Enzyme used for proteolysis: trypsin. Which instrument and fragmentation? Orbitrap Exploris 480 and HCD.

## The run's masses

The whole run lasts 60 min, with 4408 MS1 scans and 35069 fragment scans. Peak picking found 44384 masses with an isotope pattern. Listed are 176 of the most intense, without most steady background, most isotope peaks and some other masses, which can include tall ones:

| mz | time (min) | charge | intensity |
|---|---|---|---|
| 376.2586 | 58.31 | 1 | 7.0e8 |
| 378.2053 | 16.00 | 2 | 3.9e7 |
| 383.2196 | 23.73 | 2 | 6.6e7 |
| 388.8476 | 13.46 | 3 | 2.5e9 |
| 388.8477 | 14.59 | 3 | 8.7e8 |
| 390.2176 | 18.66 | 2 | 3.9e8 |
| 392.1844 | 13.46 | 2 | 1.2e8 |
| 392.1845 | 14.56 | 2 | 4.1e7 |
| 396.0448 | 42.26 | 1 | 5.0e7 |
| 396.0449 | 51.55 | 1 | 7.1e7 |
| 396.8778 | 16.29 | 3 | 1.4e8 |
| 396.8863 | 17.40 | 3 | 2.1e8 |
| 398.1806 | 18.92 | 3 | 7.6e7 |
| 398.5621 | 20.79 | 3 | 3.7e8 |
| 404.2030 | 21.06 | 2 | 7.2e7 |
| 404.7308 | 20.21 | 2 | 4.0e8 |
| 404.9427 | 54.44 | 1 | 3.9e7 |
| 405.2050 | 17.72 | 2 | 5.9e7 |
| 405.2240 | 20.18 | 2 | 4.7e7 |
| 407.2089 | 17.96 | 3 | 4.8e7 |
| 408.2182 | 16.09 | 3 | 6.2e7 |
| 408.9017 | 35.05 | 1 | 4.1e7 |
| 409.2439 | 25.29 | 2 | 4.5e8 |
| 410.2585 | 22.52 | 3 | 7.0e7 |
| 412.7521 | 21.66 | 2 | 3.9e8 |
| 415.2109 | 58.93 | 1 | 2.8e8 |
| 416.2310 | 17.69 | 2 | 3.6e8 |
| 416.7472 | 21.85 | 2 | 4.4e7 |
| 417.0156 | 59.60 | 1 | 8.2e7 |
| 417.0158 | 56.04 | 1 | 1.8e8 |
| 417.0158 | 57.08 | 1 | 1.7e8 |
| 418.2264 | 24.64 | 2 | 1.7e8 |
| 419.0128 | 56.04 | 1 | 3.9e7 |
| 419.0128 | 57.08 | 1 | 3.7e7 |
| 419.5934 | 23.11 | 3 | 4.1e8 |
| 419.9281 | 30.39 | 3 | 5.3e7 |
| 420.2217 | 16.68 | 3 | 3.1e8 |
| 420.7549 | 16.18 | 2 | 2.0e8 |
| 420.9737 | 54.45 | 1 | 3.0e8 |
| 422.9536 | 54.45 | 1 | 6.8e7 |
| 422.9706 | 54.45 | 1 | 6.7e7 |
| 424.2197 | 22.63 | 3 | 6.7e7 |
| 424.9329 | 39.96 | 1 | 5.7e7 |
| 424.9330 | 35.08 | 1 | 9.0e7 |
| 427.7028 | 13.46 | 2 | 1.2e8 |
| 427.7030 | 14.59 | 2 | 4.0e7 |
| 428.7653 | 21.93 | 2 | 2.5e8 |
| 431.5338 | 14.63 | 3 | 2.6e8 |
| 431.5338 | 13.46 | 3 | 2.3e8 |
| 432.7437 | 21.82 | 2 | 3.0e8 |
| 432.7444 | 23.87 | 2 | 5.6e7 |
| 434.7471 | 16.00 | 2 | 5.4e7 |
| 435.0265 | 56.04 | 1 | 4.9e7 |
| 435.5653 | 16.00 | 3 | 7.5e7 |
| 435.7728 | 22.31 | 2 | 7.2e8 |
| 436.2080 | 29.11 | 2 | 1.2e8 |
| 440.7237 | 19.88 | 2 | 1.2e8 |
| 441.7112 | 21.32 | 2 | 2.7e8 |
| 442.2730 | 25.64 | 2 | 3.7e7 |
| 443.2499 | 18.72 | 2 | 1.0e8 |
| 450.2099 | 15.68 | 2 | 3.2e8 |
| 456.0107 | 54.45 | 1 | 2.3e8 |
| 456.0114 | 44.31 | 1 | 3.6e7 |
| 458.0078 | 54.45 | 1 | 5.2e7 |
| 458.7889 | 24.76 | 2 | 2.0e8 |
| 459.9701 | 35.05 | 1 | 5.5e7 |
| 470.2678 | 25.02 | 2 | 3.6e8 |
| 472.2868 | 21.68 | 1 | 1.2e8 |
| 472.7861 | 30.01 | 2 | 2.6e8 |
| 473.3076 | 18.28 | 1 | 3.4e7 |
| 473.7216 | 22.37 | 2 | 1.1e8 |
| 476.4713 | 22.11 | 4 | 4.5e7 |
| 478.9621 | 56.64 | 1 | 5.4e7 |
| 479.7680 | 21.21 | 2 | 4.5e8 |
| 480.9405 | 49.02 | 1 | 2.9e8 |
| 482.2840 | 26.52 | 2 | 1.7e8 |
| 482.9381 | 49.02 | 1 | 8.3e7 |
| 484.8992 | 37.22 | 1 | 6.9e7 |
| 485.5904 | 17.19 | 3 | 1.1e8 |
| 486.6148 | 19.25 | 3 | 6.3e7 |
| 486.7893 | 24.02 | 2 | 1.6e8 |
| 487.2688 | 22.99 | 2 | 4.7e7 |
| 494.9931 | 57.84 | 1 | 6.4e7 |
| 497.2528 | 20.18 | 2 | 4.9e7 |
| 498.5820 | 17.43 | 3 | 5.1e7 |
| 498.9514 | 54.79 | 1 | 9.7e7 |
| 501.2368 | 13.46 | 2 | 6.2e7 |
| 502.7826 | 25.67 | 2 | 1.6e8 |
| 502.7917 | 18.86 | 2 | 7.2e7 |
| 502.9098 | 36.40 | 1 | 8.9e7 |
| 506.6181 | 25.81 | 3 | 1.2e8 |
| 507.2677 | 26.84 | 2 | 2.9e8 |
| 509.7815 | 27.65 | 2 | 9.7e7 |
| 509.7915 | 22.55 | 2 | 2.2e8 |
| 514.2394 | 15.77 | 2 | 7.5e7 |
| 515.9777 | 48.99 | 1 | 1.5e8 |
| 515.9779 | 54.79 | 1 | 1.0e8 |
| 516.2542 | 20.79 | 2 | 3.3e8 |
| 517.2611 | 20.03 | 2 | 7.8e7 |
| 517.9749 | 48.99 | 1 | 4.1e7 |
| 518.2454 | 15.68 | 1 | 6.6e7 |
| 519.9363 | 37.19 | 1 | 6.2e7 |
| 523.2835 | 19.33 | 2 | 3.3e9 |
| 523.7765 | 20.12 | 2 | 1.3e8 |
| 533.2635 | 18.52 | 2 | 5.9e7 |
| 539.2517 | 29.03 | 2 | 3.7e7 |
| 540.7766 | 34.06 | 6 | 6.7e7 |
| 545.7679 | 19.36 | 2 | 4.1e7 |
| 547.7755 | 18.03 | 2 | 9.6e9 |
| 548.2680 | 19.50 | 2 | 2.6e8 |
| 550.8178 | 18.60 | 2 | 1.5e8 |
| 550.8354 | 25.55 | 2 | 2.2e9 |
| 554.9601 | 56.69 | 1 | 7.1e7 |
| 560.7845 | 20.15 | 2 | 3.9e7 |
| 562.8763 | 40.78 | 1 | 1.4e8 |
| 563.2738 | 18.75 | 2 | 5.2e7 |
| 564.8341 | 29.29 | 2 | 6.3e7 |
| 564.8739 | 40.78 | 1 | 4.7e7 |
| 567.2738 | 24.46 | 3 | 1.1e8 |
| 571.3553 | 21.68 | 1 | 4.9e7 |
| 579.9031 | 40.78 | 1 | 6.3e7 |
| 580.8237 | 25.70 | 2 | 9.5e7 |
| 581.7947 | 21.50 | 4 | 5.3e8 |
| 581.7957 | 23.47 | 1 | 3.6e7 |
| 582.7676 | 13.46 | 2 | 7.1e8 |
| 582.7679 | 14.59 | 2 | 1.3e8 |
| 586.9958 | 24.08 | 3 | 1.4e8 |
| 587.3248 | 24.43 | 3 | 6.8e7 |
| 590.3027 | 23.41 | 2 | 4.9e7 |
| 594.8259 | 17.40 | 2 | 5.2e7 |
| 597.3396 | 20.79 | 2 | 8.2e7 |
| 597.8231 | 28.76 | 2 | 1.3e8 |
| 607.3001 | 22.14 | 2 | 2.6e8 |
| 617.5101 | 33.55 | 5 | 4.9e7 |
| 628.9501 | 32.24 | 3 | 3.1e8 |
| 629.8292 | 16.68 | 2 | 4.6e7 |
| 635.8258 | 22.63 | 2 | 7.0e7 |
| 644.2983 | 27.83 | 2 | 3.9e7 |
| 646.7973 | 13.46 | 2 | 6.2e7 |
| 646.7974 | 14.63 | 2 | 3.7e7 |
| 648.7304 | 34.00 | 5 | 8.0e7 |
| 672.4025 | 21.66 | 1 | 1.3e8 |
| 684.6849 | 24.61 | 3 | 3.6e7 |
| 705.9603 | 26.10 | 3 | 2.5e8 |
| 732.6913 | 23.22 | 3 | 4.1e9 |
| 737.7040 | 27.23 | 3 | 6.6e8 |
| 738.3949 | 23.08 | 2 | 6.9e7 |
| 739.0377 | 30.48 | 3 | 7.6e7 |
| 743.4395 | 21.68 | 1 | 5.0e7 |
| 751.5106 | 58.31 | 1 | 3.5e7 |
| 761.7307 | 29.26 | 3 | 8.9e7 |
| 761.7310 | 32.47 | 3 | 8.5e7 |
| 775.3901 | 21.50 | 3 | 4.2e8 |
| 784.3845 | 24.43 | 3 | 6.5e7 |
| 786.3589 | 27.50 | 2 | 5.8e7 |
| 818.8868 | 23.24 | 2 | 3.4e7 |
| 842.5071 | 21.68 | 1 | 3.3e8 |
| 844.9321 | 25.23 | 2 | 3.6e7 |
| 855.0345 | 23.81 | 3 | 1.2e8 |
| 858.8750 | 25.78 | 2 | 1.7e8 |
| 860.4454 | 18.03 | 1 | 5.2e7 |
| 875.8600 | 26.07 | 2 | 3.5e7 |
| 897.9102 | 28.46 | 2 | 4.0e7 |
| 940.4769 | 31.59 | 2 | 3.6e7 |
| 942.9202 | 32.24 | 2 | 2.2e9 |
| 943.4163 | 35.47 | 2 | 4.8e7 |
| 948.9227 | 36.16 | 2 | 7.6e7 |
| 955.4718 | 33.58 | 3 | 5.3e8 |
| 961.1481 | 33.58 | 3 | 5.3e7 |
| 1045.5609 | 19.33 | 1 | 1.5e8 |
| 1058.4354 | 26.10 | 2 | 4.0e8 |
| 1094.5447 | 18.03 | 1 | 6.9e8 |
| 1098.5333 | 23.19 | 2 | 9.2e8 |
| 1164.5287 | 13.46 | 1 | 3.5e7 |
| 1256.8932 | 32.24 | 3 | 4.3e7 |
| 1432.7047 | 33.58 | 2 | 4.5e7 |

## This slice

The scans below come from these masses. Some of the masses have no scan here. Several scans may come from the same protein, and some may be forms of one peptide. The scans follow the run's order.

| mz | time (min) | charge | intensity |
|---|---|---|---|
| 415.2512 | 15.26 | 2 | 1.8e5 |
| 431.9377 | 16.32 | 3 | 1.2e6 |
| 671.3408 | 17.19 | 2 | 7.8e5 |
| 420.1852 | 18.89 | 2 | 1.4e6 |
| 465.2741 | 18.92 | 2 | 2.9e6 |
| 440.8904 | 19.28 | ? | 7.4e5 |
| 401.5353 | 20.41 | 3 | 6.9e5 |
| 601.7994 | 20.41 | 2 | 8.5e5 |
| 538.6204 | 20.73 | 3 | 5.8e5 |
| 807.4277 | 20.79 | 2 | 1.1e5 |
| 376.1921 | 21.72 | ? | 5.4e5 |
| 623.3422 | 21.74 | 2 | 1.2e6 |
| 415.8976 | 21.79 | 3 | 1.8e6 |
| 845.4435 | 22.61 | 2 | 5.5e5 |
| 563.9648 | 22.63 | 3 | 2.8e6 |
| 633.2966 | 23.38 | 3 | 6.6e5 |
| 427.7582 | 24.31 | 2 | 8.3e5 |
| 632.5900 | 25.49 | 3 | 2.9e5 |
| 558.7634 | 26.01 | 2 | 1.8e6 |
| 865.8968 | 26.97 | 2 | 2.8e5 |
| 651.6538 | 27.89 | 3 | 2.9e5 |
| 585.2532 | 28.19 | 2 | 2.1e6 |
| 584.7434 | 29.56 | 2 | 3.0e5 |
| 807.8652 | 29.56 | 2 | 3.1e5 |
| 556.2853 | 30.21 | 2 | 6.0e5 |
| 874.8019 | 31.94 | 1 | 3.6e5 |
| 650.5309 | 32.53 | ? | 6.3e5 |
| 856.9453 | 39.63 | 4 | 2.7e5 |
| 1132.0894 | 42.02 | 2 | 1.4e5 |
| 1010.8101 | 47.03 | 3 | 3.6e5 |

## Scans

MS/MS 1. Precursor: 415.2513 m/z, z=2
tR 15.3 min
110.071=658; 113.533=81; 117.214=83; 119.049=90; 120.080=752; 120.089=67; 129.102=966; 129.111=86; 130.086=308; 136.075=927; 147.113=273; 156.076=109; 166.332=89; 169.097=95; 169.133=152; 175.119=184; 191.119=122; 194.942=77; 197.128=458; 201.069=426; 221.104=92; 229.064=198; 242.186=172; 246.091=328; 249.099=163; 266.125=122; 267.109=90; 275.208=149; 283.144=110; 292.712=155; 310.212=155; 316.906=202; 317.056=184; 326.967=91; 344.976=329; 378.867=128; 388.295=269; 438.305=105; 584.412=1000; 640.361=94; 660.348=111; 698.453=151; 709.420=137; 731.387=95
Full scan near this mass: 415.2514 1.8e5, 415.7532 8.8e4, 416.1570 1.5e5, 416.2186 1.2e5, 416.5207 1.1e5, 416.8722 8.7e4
Shortlist: {"MNPVIKK": "85%"}
Peak annotations: 129.10 = y1-H2O; 130.09 = y1-NH3; 147.11 = y1; 229.06 = b2-NH3; 246.09 = b2; 275.21 = y2; 292.71 = y5 2+; 310.21 = int PVI; 388.30 = y3; 438.31 = int PVIK; 584.41 = y5; 698.45 = y6

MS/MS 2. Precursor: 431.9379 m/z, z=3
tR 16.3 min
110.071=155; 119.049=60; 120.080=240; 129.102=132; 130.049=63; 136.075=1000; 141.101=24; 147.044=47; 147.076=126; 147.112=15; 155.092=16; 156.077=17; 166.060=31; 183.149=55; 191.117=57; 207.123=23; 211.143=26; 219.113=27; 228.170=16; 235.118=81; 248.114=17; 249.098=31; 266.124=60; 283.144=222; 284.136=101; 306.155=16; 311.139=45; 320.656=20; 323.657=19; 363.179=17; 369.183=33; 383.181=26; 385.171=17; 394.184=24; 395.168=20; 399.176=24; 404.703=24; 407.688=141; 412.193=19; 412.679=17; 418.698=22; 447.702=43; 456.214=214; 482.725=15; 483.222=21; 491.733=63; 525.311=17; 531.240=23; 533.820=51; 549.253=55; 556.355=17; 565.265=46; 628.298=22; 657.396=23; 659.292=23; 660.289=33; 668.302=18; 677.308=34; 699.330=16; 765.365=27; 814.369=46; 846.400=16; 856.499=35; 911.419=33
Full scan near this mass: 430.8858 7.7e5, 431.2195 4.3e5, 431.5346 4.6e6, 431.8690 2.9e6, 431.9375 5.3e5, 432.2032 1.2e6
Shortlist: {"KVPIAQTGPVRK": "90%"}
Peak annotations: 129.10 = y1-H2O; 147.11 = y1; 211.14 = b2-NH3; 228.17 = b2; 525.31 = y10-NH3 2+; 533.82 = y10 2+; 556.36 = y5; 657.40 = y6; 856.50 = y8

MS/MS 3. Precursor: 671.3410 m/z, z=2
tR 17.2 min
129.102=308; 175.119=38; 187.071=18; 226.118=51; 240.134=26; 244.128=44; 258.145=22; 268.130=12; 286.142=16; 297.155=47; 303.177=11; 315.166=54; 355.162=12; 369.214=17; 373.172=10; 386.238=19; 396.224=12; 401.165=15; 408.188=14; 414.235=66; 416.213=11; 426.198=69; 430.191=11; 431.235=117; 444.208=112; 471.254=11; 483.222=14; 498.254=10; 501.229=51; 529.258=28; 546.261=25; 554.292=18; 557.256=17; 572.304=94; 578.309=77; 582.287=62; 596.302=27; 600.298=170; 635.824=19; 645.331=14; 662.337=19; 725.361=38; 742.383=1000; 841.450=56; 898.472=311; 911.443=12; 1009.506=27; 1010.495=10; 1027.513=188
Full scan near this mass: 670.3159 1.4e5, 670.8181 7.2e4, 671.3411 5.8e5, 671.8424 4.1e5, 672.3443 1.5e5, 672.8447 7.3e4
Shortlist: {"ADKEGVPVDQQR": "99%"}
Peak annotations: 175.12 = y1; 187.07 = b2; 240.13 = int KE-H2O; 244.13 = int DK; 258.15 = int KE; 268.13 = int EGV-H2O; 286.14 = int EGV; 297.16 = b3-H2O; 303.18 = y2; 315.17 = b3; 355.16 = int DKE-H2O; 373.17 = int DKE; 414.24 = int KEGV; 416.21 = a4; 426.20 = b4-H2O; 430.19 = int DKEG; 431.24 = y3; 444.21 = b4; 483.22 = b5-H2O; 501.23 = b5; 546.26 = y4; 572.30 = a6; 578.31 = y10 2+; 582.29 = b6-H2O; 600.30 = b6; 635.82 = y11 2+; 645.33 = y5; 662.34 = parent-H2O 2+; 725.36 = y6-NH3; 742.38 = y6; 841.45 = y7; 898.47 = y8; 911.44 = b9; 1009.51 = y9-H2O; 1010.50 = y9-NH3; 1027.51 = y9

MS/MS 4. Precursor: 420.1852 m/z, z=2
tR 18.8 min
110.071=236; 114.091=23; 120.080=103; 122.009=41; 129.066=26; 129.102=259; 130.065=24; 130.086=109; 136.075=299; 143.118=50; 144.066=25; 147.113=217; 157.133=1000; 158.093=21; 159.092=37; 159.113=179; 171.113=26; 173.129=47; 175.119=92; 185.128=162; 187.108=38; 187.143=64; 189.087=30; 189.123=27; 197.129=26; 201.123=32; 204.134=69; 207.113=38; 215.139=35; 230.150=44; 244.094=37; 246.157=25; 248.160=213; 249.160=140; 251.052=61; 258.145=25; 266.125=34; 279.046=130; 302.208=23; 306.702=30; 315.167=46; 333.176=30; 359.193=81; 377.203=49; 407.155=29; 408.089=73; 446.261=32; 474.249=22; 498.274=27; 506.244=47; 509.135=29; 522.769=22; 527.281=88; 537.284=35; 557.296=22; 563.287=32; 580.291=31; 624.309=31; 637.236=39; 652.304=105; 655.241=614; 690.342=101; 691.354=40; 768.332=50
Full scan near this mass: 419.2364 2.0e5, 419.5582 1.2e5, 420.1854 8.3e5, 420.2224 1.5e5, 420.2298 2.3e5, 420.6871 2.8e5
Shortlist: {"AIC[+45.9877]EETK": "99%"}
Peak annotations: 129.10 = y1-H2O; 130.09 = y1-NH3; 147.11 = y1; 157.13 = a2; 185.13 = b2; 230.15 = y2-H2O; 248.16 = y2; 251.05 = int C[+45.9877]E-CO; 279.05 = int C[+45.9877]E; 359.19 = y3-H2O; 377.20 = y3; 408.09 = int C[+45.9877]EE; 506.24 = y4; 509.14 = int C[+45.9877]EET; 637.24 = y5-H2O; 655.24 = y5; 768.33 = y6

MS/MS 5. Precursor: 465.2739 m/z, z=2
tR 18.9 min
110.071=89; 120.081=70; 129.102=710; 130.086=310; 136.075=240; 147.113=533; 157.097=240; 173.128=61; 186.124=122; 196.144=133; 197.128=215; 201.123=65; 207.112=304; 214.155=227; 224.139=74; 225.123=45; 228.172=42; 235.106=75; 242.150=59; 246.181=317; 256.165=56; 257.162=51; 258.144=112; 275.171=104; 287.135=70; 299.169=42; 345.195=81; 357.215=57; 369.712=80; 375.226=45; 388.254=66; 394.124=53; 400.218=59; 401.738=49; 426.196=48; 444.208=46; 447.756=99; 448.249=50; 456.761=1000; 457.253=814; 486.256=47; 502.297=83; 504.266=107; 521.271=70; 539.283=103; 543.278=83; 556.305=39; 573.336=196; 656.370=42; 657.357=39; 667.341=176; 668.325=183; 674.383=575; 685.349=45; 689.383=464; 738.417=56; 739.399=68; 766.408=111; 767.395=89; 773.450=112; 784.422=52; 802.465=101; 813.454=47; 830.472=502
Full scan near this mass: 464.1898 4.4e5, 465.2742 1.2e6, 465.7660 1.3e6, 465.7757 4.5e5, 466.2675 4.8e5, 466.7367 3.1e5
Shortlist: {"VGVTANLQK": "99%"}
Peak annotations: 129.10 = a2; 130.09 = y1-NH3; 147.11 = y1; 157.10 = b2; 173.13 = int VT-CO; 201.12 = int VT; 214.16 = int LQ-CO; 228.17 = a3; 242.15 = int LQ; 256.17 = b3; 257.16 = y2-H2O; 258.14 = y2-NH3; 275.17 = y2; 287.14 = int TAN; 299.17 = int ANL; 357.22 = b4; 388.25 = y3; 400.22 = int TANL; 456.76 = parent-NH3 2+; 502.30 = y4; 556.31 = y5-NH3; 573.34 = y5; 656.37 = y6-H2O; 657.36 = y6-NH3; 674.38 = y6; 766.41 = b8-NH3; 773.45 = y7; 830.47 = y8

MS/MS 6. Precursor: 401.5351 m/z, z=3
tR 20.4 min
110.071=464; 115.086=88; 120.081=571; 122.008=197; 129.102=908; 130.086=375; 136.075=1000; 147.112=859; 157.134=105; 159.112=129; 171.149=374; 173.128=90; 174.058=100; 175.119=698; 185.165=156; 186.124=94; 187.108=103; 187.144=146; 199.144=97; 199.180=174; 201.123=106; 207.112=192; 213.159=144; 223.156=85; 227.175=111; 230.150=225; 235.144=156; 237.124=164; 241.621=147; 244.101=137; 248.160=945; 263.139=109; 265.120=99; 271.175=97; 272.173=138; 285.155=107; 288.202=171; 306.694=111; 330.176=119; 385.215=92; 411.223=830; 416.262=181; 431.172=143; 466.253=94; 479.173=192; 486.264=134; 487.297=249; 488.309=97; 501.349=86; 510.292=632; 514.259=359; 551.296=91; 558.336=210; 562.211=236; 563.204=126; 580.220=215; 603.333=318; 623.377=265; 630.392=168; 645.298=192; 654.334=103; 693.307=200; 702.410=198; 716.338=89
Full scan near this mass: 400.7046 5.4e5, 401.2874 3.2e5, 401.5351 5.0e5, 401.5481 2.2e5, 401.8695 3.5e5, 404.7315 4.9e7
Shortlist: {"KSNC[+45.9877]TLVYTK": "99%"}
Peak annotations: 129.10 = y1-H2O; 130.09 = y1-NH3; 136.08 = immonium Y; 147.11 = y1; 230.15 = y2-H2O; 248.16 = y2; 330.18 = b3; 411.22 = y3; 479.17 = b4; 510.29 = y4; 562.21 = b5-H2O; 580.22 = b5; 623.38 = y5; 693.31 = b6
Another precursor seems to contribute: LRDEMAAQLR/3 at m/z 401.55, with 175.12 = y1; 288.20 = y2; 416.26 = y3; 487.30 = y4; 514.26 = b4; 558.34 = y5; 645.30 = b5; 716.34 = b6

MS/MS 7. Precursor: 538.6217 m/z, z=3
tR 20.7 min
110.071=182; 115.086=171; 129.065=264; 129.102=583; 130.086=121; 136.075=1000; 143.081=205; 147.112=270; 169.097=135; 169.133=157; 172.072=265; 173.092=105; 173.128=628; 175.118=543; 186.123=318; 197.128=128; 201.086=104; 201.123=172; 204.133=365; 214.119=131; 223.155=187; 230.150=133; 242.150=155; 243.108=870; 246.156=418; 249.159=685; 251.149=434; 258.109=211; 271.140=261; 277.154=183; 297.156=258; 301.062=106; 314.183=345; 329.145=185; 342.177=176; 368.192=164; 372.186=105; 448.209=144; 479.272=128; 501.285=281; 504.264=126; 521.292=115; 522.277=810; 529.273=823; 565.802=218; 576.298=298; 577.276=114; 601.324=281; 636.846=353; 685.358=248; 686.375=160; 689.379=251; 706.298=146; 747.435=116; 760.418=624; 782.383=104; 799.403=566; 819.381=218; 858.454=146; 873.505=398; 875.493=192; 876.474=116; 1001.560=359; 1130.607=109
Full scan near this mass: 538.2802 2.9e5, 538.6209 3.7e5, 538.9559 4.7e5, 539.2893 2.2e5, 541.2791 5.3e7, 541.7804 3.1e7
Shortlist: {"AGNVAAEGAIALKEDGK": "99%"}
Peak annotations: 129.07 = b2; 129.10 = y1-H2O; 130.09 = y1-NH3; 147.11 = y1; 186.12 = y2-H2O; 204.13 = y2; 242.15 = int VAA; 243.11 = b3; 258.11 = int AEG; 271.14 = int GNV; 314.18 = a4; 329.15 = int AAEG; 342.18 = b4; 448.21 = y4; 501.29 = y10 2+; 565.80 = y11 2+; 576.30 = y5; 601.32 = y12 2+; 636.85 = y13 2+; 686.38 = y14 2+; 689.38 = y6; 760.42 = y7; 873.51 = y8; 1001.56 = y10; 1130.61 = y11

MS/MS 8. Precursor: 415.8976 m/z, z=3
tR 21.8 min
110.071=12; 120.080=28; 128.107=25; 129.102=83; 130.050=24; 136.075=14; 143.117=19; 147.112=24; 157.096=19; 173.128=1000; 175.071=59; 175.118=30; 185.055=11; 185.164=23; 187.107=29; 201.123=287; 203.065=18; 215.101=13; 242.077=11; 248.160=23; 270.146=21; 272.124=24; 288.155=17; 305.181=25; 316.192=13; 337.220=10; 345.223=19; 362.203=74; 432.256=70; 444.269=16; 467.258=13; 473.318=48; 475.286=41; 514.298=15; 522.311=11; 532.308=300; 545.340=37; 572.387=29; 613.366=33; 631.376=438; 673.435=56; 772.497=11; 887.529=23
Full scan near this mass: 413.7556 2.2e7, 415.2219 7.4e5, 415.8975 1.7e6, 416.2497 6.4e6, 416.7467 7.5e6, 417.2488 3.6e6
Shortlist: {"DSGVDVTVGLRK": "90%"}
Peak annotations: 129.10 = y1-H2O; 147.11 = y1; 175.07 = a2; 185.06 = b2-H2O; 203.07 = b2; 242.08 = b3-H2O; 337.22 = y6 2+; 444.27 = y8 2+; 473.32 = y4; 522.31 = y10 2+; 572.39 = y5; 673.44 = y6; 772.50 = y7; 887.53 = y8

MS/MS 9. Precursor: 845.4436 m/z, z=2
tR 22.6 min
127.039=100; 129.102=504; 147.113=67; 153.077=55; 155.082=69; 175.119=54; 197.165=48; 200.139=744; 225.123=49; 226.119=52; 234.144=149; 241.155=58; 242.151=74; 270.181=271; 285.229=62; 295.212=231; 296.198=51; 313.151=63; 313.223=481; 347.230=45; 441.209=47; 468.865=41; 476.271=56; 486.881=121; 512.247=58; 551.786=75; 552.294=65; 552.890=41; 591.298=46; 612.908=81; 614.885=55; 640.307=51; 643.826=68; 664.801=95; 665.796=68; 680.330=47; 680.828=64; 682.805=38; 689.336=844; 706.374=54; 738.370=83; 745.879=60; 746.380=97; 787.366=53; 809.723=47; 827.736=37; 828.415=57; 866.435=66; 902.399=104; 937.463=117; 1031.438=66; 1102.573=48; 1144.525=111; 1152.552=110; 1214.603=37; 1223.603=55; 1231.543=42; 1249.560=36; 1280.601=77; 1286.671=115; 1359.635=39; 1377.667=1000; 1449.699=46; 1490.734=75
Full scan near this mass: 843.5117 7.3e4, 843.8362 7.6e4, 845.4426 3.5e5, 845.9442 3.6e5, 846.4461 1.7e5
Shortlist: {"AKIPGASQAQFDELSK": "99%"}
Peak annotations: 129.10 = y1-H2O; 147.11 = y1; 155.08 = int PG; 200.14 = b2; 226.12 = int PGA; 234.14 = y2; 285.23 = a3; 295.21 = b3-H2O; 296.20 = b3-NH3; 313.15 = int PGAS; 313.22 = b3; 347.23 = y3; 441.21 = int PGASQ; 476.27 = y4; 512.25 = int PGASQA; 591.30 = y5; 680.33 = y13-H2O 2+; 680.83 = y13-NH3 2+; 689.34 = y13 2+; 738.37 = y6; 745.88 = y14 2+; 746.38 = y14 2+ isotope; 866.44 = y7; 937.46 = y8; 1152.55 = y10; 1214.60 = b12; 1223.60 = y11; 1280.60 = y12; 1359.64 = y13-H2O; 1377.67 = y13; 1490.73 = y14

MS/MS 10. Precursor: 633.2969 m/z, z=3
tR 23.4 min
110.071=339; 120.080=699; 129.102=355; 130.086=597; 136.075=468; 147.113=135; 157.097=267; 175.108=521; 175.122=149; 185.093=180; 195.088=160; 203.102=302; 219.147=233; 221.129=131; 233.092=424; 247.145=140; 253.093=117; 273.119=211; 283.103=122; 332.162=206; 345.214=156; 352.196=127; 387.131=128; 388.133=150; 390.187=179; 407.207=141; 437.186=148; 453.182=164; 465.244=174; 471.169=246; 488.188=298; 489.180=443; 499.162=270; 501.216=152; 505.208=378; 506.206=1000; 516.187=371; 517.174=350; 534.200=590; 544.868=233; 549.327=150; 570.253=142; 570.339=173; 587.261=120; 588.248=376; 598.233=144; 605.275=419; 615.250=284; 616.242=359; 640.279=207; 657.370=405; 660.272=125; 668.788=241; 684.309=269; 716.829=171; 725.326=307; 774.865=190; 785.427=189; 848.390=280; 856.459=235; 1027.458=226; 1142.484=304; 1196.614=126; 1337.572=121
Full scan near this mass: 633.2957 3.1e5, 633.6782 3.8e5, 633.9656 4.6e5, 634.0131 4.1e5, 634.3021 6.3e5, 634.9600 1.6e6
Shortlist: {"TTFVLGHDTNQNYMTR": "99%"}
Peak annotations: 110.07 = immonium H; 120.08 = immonium F; 136.08 = immonium Y; 175.11 = a2; 185.09 = b2-H2O; 203.10 = b2; 332.16 = b3-H2O; 390.19 = y3-NH3; 407.21 = y3; 640.28 = y10 2+; 660.27 = y11-NH3 2+; 668.79 = y11 2+; 684.31 = y5; 716.83 = y12-NH3 2+; 725.33 = y12 2+; 774.87 = y13 2+; 848.39 = y14 2+; 1027.46 = y8; 1142.48 = y9

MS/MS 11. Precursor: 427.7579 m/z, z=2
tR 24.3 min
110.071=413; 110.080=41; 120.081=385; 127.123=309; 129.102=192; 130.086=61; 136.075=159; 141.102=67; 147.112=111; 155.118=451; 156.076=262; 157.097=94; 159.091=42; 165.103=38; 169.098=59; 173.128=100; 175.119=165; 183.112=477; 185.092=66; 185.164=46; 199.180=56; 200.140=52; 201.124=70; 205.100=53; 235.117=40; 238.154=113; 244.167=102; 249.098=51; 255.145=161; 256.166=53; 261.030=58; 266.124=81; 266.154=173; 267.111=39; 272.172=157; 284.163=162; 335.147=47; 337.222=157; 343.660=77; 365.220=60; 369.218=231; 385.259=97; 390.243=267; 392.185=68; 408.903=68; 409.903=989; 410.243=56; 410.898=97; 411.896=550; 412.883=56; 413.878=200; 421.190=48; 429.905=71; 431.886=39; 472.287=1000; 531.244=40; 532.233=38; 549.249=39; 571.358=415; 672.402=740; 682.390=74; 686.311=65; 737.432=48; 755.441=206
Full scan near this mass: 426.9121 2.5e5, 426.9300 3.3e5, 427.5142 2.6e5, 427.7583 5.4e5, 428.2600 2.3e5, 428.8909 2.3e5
Shortlist: {"VIDAALPR": "90%"}
Peak annotations: 175.12 = y1; 185.16 = a2; 255.15 = y2-NH3; 272.17 = y2; 369.22 = y7-H2O 2+; 385.26 = y3; 737.43 = y7-H2O; 755.44 = y7

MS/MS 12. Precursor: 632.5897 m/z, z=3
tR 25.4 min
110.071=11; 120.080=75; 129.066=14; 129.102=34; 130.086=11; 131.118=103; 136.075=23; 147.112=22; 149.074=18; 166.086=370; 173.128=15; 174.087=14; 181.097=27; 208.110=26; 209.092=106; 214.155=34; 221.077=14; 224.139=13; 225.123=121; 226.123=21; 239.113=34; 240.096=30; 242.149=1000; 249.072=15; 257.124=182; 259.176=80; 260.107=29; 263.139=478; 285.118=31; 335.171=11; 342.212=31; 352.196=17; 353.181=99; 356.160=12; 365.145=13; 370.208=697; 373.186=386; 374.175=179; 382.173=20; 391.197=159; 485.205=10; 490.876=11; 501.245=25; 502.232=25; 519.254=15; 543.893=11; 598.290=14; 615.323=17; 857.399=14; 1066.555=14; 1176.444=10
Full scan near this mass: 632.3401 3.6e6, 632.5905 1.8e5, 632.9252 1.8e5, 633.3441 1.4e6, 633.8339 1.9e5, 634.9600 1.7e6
Shortlist: {"MQVC[+45.9877]VLGDQQHC[+45.9877]DEAK": "60%"}
Peak annotations: 110.07 = immonium H; 129.10 = y1-H2O; 130.09 = y1-NH3; 147.11 = y1; 260.11 = b2; 1176.44 = y10

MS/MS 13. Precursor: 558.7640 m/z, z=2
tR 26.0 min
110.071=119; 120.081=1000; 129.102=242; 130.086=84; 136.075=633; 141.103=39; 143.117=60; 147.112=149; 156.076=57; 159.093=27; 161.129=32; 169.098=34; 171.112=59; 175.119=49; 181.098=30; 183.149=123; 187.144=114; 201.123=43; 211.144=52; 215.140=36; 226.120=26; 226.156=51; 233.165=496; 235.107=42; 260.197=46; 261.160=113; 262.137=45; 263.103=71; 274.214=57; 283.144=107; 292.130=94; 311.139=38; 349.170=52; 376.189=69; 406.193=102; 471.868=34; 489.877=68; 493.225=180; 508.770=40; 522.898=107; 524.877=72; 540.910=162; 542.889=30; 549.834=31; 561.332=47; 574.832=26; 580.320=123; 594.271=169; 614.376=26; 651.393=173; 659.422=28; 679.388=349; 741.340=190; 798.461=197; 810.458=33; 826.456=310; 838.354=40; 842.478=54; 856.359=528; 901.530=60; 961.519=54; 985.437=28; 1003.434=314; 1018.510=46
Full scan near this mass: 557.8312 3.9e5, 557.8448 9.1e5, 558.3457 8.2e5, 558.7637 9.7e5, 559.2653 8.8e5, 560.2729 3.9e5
Shortlist: {"IFDFTSGSDK": "99%"}
Peak annotations: 120.08 = immonium F; 129.10 = y1-H2O; 130.09 = y1-NH3; 147.11 = y1; 233.17 = a2; 235.11 = int FD-CO; 261.16 = b2; 262.14 = y2; 263.10 = int FD; 349.17 = y3; 376.19 = b3; 406.19 = y4; 493.23 = y5; 594.27 = y6; 741.34 = y7; 838.35 = y8-H2O; 856.36 = y8; 985.44 = y9-H2O; 1003.43 = y9

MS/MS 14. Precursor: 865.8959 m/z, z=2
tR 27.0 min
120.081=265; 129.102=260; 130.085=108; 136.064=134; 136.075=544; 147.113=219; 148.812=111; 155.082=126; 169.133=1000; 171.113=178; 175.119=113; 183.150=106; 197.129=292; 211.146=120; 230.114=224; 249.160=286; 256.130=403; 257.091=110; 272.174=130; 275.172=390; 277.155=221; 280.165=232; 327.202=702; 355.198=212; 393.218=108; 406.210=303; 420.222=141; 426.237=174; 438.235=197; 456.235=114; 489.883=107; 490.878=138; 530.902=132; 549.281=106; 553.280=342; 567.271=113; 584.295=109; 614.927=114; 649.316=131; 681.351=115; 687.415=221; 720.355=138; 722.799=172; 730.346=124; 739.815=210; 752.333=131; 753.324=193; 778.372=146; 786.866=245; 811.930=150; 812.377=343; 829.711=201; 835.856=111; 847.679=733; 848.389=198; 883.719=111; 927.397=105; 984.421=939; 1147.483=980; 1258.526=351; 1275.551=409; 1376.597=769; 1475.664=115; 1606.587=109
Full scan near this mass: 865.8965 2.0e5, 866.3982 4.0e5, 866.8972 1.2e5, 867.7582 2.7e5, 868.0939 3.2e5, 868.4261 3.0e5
Shortlist: {"TGPVTQYGDMQFMGAK": "99%"}
Peak annotations: 120.08 = immonium F; 129.10 = y1-H2O; 130.09 = y1-NH3; 136.08 = immonium Y; 147.11 = y1; 155.08 = int GP; 169.13 = int PV-CO; 197.13 = int PV; 230.11 = int TQ; 256.13 = b3; 275.17 = y3; 327.20 = a4; 355.20 = b4; 406.21 = y4; 426.24 = int PVTQ; 438.24 = b5-H2O; 553.28 = y5; 567.27 = b6-NH3; 584.30 = b6; 681.35 = y6; 730.35 = b7-NH3; 786.87 = y14 2+; 812.38 = y7; 927.40 = y8; 984.42 = y9; 1147.48 = y10; 1258.53 = y11-NH3; 1275.55 = y11; 1376.60 = y12; 1475.66 = y13

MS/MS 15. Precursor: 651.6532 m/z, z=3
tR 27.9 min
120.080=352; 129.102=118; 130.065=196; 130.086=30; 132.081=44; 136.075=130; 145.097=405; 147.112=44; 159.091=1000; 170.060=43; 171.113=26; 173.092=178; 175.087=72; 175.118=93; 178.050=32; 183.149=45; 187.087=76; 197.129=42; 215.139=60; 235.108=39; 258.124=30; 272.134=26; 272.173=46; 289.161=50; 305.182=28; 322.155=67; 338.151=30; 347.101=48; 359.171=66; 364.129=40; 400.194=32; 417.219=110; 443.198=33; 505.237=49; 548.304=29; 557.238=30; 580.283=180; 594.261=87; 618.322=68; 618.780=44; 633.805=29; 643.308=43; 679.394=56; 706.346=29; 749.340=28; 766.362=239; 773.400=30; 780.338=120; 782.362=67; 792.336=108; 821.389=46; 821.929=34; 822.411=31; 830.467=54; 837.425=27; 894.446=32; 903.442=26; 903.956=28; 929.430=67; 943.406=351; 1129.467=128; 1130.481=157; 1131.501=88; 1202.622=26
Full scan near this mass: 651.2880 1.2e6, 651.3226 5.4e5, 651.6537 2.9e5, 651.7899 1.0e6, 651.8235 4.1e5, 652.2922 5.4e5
Shortlist: {"FDQDC[+45.9877]GIGIKPVSLEGTK": "60%"}
Peak annotations: 120.08 = immonium F; 129.10 = y1-H2O; 130.09 = y1-NH3; 147.11 = y1; 235.11 = a2; 305.18 = y3; 773.40 = y15-NH3 2+; 830.47 = y8; 837.43 = y16-NH3 2+; 894.45 = y17-H2O 2+; 903.44 = y17 2+

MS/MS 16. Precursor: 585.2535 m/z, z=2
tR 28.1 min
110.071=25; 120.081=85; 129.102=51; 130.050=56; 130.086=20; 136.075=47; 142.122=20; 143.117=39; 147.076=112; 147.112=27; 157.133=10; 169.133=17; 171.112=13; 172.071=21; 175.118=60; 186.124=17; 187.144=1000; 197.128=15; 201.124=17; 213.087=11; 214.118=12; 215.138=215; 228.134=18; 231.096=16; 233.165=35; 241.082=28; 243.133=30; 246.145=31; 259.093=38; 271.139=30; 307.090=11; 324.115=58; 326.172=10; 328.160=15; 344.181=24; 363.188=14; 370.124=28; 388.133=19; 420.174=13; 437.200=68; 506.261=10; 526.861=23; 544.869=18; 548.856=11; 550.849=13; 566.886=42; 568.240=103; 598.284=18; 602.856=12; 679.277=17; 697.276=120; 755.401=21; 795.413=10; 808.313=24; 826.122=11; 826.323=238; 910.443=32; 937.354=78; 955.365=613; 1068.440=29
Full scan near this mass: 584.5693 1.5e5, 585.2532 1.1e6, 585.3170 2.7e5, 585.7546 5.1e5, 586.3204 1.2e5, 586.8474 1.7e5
Shortlist: {"TLEEEMLC[+45.9877]R": "99%"}
Peak annotations: 175.12 = y1; 187.14 = a2; 197.13 = b2-H2O; 215.14 = b2; 231.10 = int EE-CO; 241.08 = int EE-H2O; 243.13 = int LE; 259.09 = int EE; 307.09 = y2-NH3; 324.12 = y2; 326.17 = b3-H2O; 344.18 = b3; 370.12 = int EEE-H2O; 388.13 = int EEE; 420.17 = y3-NH3; 437.20 = y3; 568.24 = y4; 679.28 = y5-H2O; 697.28 = y5; 808.31 = y6-H2O; 826.32 = y6; 937.35 = y7-H2O; 955.37 = y7; 1068.44 = y8

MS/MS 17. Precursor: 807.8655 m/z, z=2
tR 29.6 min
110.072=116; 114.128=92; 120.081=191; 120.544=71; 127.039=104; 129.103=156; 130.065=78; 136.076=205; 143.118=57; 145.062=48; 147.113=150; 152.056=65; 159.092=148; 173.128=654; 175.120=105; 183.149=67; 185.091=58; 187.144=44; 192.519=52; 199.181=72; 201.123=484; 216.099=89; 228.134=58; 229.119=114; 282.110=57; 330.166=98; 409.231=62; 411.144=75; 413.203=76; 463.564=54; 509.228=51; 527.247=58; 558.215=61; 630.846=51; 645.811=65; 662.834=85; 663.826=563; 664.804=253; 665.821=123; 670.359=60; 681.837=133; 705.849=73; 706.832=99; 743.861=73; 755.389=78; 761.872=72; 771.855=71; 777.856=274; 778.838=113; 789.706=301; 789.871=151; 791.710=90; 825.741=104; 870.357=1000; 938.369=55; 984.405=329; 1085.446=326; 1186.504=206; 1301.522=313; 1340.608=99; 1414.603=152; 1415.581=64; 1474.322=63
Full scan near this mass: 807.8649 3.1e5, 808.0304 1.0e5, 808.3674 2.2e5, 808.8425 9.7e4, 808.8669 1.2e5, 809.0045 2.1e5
Shortlist: {"SILDTTNPNTFC[+45.9877]SR": "99%"}
Peak annotations: 120.08 = immonium F; 173.13 = a2; 175.12 = y1; 201.12 = b2; 216.10 = int TN; 229.12 = int LD; 330.17 = int LDT; 411.14 = y3; 558.22 = y4; 870.36 = y7; 984.41 = y8; 1085.45 = y9; 1186.50 = y10; 1301.52 = y11; 1414.60 = y12

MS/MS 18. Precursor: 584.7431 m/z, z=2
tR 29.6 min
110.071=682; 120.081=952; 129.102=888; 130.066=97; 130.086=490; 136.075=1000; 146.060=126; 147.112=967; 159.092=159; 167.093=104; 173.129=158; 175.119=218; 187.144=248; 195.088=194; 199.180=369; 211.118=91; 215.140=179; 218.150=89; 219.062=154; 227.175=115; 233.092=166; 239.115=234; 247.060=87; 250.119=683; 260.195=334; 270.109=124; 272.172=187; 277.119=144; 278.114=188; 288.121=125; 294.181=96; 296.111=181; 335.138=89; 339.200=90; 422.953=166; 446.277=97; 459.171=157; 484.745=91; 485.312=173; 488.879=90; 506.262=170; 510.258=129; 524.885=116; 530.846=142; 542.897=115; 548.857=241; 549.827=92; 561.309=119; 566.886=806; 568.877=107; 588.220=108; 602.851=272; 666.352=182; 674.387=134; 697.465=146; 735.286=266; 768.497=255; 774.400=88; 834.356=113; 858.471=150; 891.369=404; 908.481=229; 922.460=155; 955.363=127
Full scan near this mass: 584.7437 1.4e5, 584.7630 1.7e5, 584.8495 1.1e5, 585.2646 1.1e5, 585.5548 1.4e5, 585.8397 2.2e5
Shortlist: {"NYGVFEYC[+45.9877]K": "99%"}
Peak annotations: 120.08 = immonium F; 129.10 = y1-H2O; 130.09 = y1-NH3; 136.08 = immonium Y; 147.11 = y1; 250.12 = a2; 278.11 = b2; 296.11 = y2; 335.14 = b3; 459.17 = y3; 588.22 = y4; 735.29 = y5; 834.36 = y6; 891.37 = y7

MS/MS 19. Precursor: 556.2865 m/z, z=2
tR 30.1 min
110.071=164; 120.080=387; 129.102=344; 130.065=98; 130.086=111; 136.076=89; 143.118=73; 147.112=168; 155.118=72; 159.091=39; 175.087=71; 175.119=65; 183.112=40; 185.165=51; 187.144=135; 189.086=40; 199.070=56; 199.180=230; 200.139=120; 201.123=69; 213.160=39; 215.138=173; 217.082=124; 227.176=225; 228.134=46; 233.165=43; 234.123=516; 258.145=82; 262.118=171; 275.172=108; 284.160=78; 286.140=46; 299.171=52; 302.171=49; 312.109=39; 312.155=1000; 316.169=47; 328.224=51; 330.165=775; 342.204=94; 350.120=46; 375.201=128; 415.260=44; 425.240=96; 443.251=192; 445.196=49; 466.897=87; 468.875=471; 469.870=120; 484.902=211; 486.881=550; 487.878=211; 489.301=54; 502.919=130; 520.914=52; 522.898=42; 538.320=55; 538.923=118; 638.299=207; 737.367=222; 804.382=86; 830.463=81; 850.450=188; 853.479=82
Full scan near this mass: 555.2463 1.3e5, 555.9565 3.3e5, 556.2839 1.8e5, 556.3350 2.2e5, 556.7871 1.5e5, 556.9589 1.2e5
Shortlist: {"NFLVC[+45.9877]TLQK": "99%"}
Peak annotations: 120.08 = immonium F; 129.10 = y1-H2O; 130.09 = y1-NH3; 147.11 = y1; 234.12 = a2; 258.15 = y2-NH3; 262.12 = b2; 275.17 = y2; 350.12 = int VC[+45.9877]T; 375.20 = b3; 489.30 = y4; 638.30 = y5; 737.37 = y6; 850.45 = y7

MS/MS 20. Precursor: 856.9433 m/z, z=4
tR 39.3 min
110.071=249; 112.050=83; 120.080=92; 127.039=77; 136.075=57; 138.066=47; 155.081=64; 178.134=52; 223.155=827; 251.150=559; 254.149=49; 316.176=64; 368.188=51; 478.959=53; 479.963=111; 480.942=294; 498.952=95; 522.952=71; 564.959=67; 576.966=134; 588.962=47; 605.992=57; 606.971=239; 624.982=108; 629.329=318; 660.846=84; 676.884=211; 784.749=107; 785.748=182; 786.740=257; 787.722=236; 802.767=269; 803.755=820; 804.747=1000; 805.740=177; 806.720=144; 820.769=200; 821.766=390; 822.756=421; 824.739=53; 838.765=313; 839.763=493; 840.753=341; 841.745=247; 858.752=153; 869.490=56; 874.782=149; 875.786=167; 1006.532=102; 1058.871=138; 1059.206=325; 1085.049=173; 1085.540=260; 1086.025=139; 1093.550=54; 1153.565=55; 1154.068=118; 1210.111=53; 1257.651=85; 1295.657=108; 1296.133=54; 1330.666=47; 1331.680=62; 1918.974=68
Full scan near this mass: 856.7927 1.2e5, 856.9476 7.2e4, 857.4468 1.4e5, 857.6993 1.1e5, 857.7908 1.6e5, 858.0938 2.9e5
Shortlist: {"HIPGVNFAGLIHPGLIGC[+45.9877]LPDPVMLADWNRR": "60%"}
Peak annotations: 110.07 = immonium H; 120.08 = immonium F; 223.16 = a2; 251.15 = b2; 254.15 = int PGV; 316.18 = y4 2+; 629.33 = y10 2+; 1006.53 = b10; 1058.87 = y29 3+; 1059.21 = y29 3+ isotope; 1085.05 = y19 2+; 1153.57 = y20 2+; 1154.07 = y20 2+ isotope; 1210.11 = y21 2+; 1257.65 = y10; 1295.66 = b25-H2O 2+; 1330.67 = y24 2+; 1331.68 = b26-NH3 2+

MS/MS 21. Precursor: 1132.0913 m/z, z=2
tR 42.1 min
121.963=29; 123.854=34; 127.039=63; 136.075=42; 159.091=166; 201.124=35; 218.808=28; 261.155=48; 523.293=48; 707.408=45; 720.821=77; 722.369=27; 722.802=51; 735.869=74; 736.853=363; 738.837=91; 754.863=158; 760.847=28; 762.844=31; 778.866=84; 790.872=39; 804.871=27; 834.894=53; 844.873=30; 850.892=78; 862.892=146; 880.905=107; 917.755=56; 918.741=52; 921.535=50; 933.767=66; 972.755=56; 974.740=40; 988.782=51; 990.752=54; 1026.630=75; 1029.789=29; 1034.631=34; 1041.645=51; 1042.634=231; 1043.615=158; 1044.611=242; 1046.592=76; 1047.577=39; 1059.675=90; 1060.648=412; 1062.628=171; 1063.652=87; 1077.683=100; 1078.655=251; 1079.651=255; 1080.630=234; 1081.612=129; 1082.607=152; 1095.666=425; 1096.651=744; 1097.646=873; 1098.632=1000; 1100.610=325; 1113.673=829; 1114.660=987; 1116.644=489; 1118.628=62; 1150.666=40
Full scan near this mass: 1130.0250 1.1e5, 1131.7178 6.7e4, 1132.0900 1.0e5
Shortlist: {"DLWNLDDENLITLALYVNK as its M+1 isotope": "35%"}
Peak annotations: 136.08 = immonium Y; 159.09 = immonium W; 201.12 = a2; 261.16 = y2; 523.29 = y4; 707.41 = y6; 921.54 = y8; 1034.63 = y9

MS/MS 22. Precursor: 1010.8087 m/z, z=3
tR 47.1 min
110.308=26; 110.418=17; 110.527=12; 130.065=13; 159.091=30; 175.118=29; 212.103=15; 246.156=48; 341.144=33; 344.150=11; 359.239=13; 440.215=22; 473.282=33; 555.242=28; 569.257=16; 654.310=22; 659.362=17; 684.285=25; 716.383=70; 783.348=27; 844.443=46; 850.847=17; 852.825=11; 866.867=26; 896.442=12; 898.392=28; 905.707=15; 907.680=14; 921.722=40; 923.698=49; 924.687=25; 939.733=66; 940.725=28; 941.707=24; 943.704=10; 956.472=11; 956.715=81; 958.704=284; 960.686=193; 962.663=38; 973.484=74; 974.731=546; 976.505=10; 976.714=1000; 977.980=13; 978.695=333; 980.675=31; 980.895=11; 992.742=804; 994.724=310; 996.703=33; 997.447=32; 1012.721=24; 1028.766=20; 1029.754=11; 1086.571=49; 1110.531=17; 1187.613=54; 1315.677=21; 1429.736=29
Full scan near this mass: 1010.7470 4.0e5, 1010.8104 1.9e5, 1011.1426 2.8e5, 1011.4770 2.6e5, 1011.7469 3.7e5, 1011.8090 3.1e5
Shortlist: {"VDPNEVEDVIWGC[+45.9877]VNQTLEQGWNIAR": "90%"}
Peak annotations: 159.09 = immonium W; 175.12 = y1; 246.16 = y2; 359.24 = y3; 473.28 = y4; 555.24 = b5; 654.31 = b6; 659.36 = y5; 716.38 = y6; 783.35 = b7; 844.44 = y7; 973.48 = y8; 997.45 = b9; 1086.57 = y9; 1110.53 = b10; 1187.61 = y10; 1315.68 = y11

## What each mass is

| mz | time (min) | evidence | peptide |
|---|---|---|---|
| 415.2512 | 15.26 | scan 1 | MNPVIKK |
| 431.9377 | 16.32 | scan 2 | KVPIAQTGPVRK |
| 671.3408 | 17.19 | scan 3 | ADKEGVPVDQQR |
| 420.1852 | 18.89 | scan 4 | AIC[+45.9877]EETK |
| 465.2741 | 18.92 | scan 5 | VGVTANLQK |
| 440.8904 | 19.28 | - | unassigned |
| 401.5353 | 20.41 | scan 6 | KSNC[+45.9877]TLVYTK |
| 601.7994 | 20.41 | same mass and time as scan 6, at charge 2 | KSNC[+45.9877]TLVYTK |
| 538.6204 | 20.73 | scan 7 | AGNVAAEGAIALKEDGK |
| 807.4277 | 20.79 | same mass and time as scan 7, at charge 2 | AGNVAAEGAIALKEDGK |
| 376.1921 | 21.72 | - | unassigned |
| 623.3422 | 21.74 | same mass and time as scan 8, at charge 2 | DSGVDVTVGLRK |
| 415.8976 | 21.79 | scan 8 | DSGVDVTVGLRK |
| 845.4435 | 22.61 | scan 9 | AKIPGASQAQFDELSK |
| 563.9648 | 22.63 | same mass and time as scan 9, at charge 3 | AKIPGASQAQFDELSK |
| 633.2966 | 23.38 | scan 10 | TTFVLGHDTNQNYMTR |
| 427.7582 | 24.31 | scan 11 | VIDAALPR |
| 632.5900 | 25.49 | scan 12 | MQVC[+45.9877]VLGDQQHC[+45.9877]DEAK (uncertain) |
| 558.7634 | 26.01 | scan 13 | IFDFTSGSDK |
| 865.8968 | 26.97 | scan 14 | TGPVTQYGDMQFMGAK |
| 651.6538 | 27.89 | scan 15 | FDQDC[+45.9877]GIGIKPVSLEGTK (uncertain) |
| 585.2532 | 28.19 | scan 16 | TLEEEMLC[+45.9877]R |
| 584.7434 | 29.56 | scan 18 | NYGVFEYC[+45.9877]K |
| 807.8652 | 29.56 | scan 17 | SILDTTNPNTFC[+45.9877]SR |
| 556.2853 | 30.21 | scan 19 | NFLVC[+45.9877]TLQK |
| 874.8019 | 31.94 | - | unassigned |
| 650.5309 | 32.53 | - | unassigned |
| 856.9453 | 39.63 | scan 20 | HIPGVNFAGLIHPGLIGC[+45.9877]LPDPVMLADWNRR (uncertain) |
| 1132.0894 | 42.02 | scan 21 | DLWNLDDENLITLALYVNK as its M+1 isotope (only a guess) |
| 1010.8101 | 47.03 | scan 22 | VDPNEVEDVIWGC[+45.9877]VNQTLEQGWNIAR |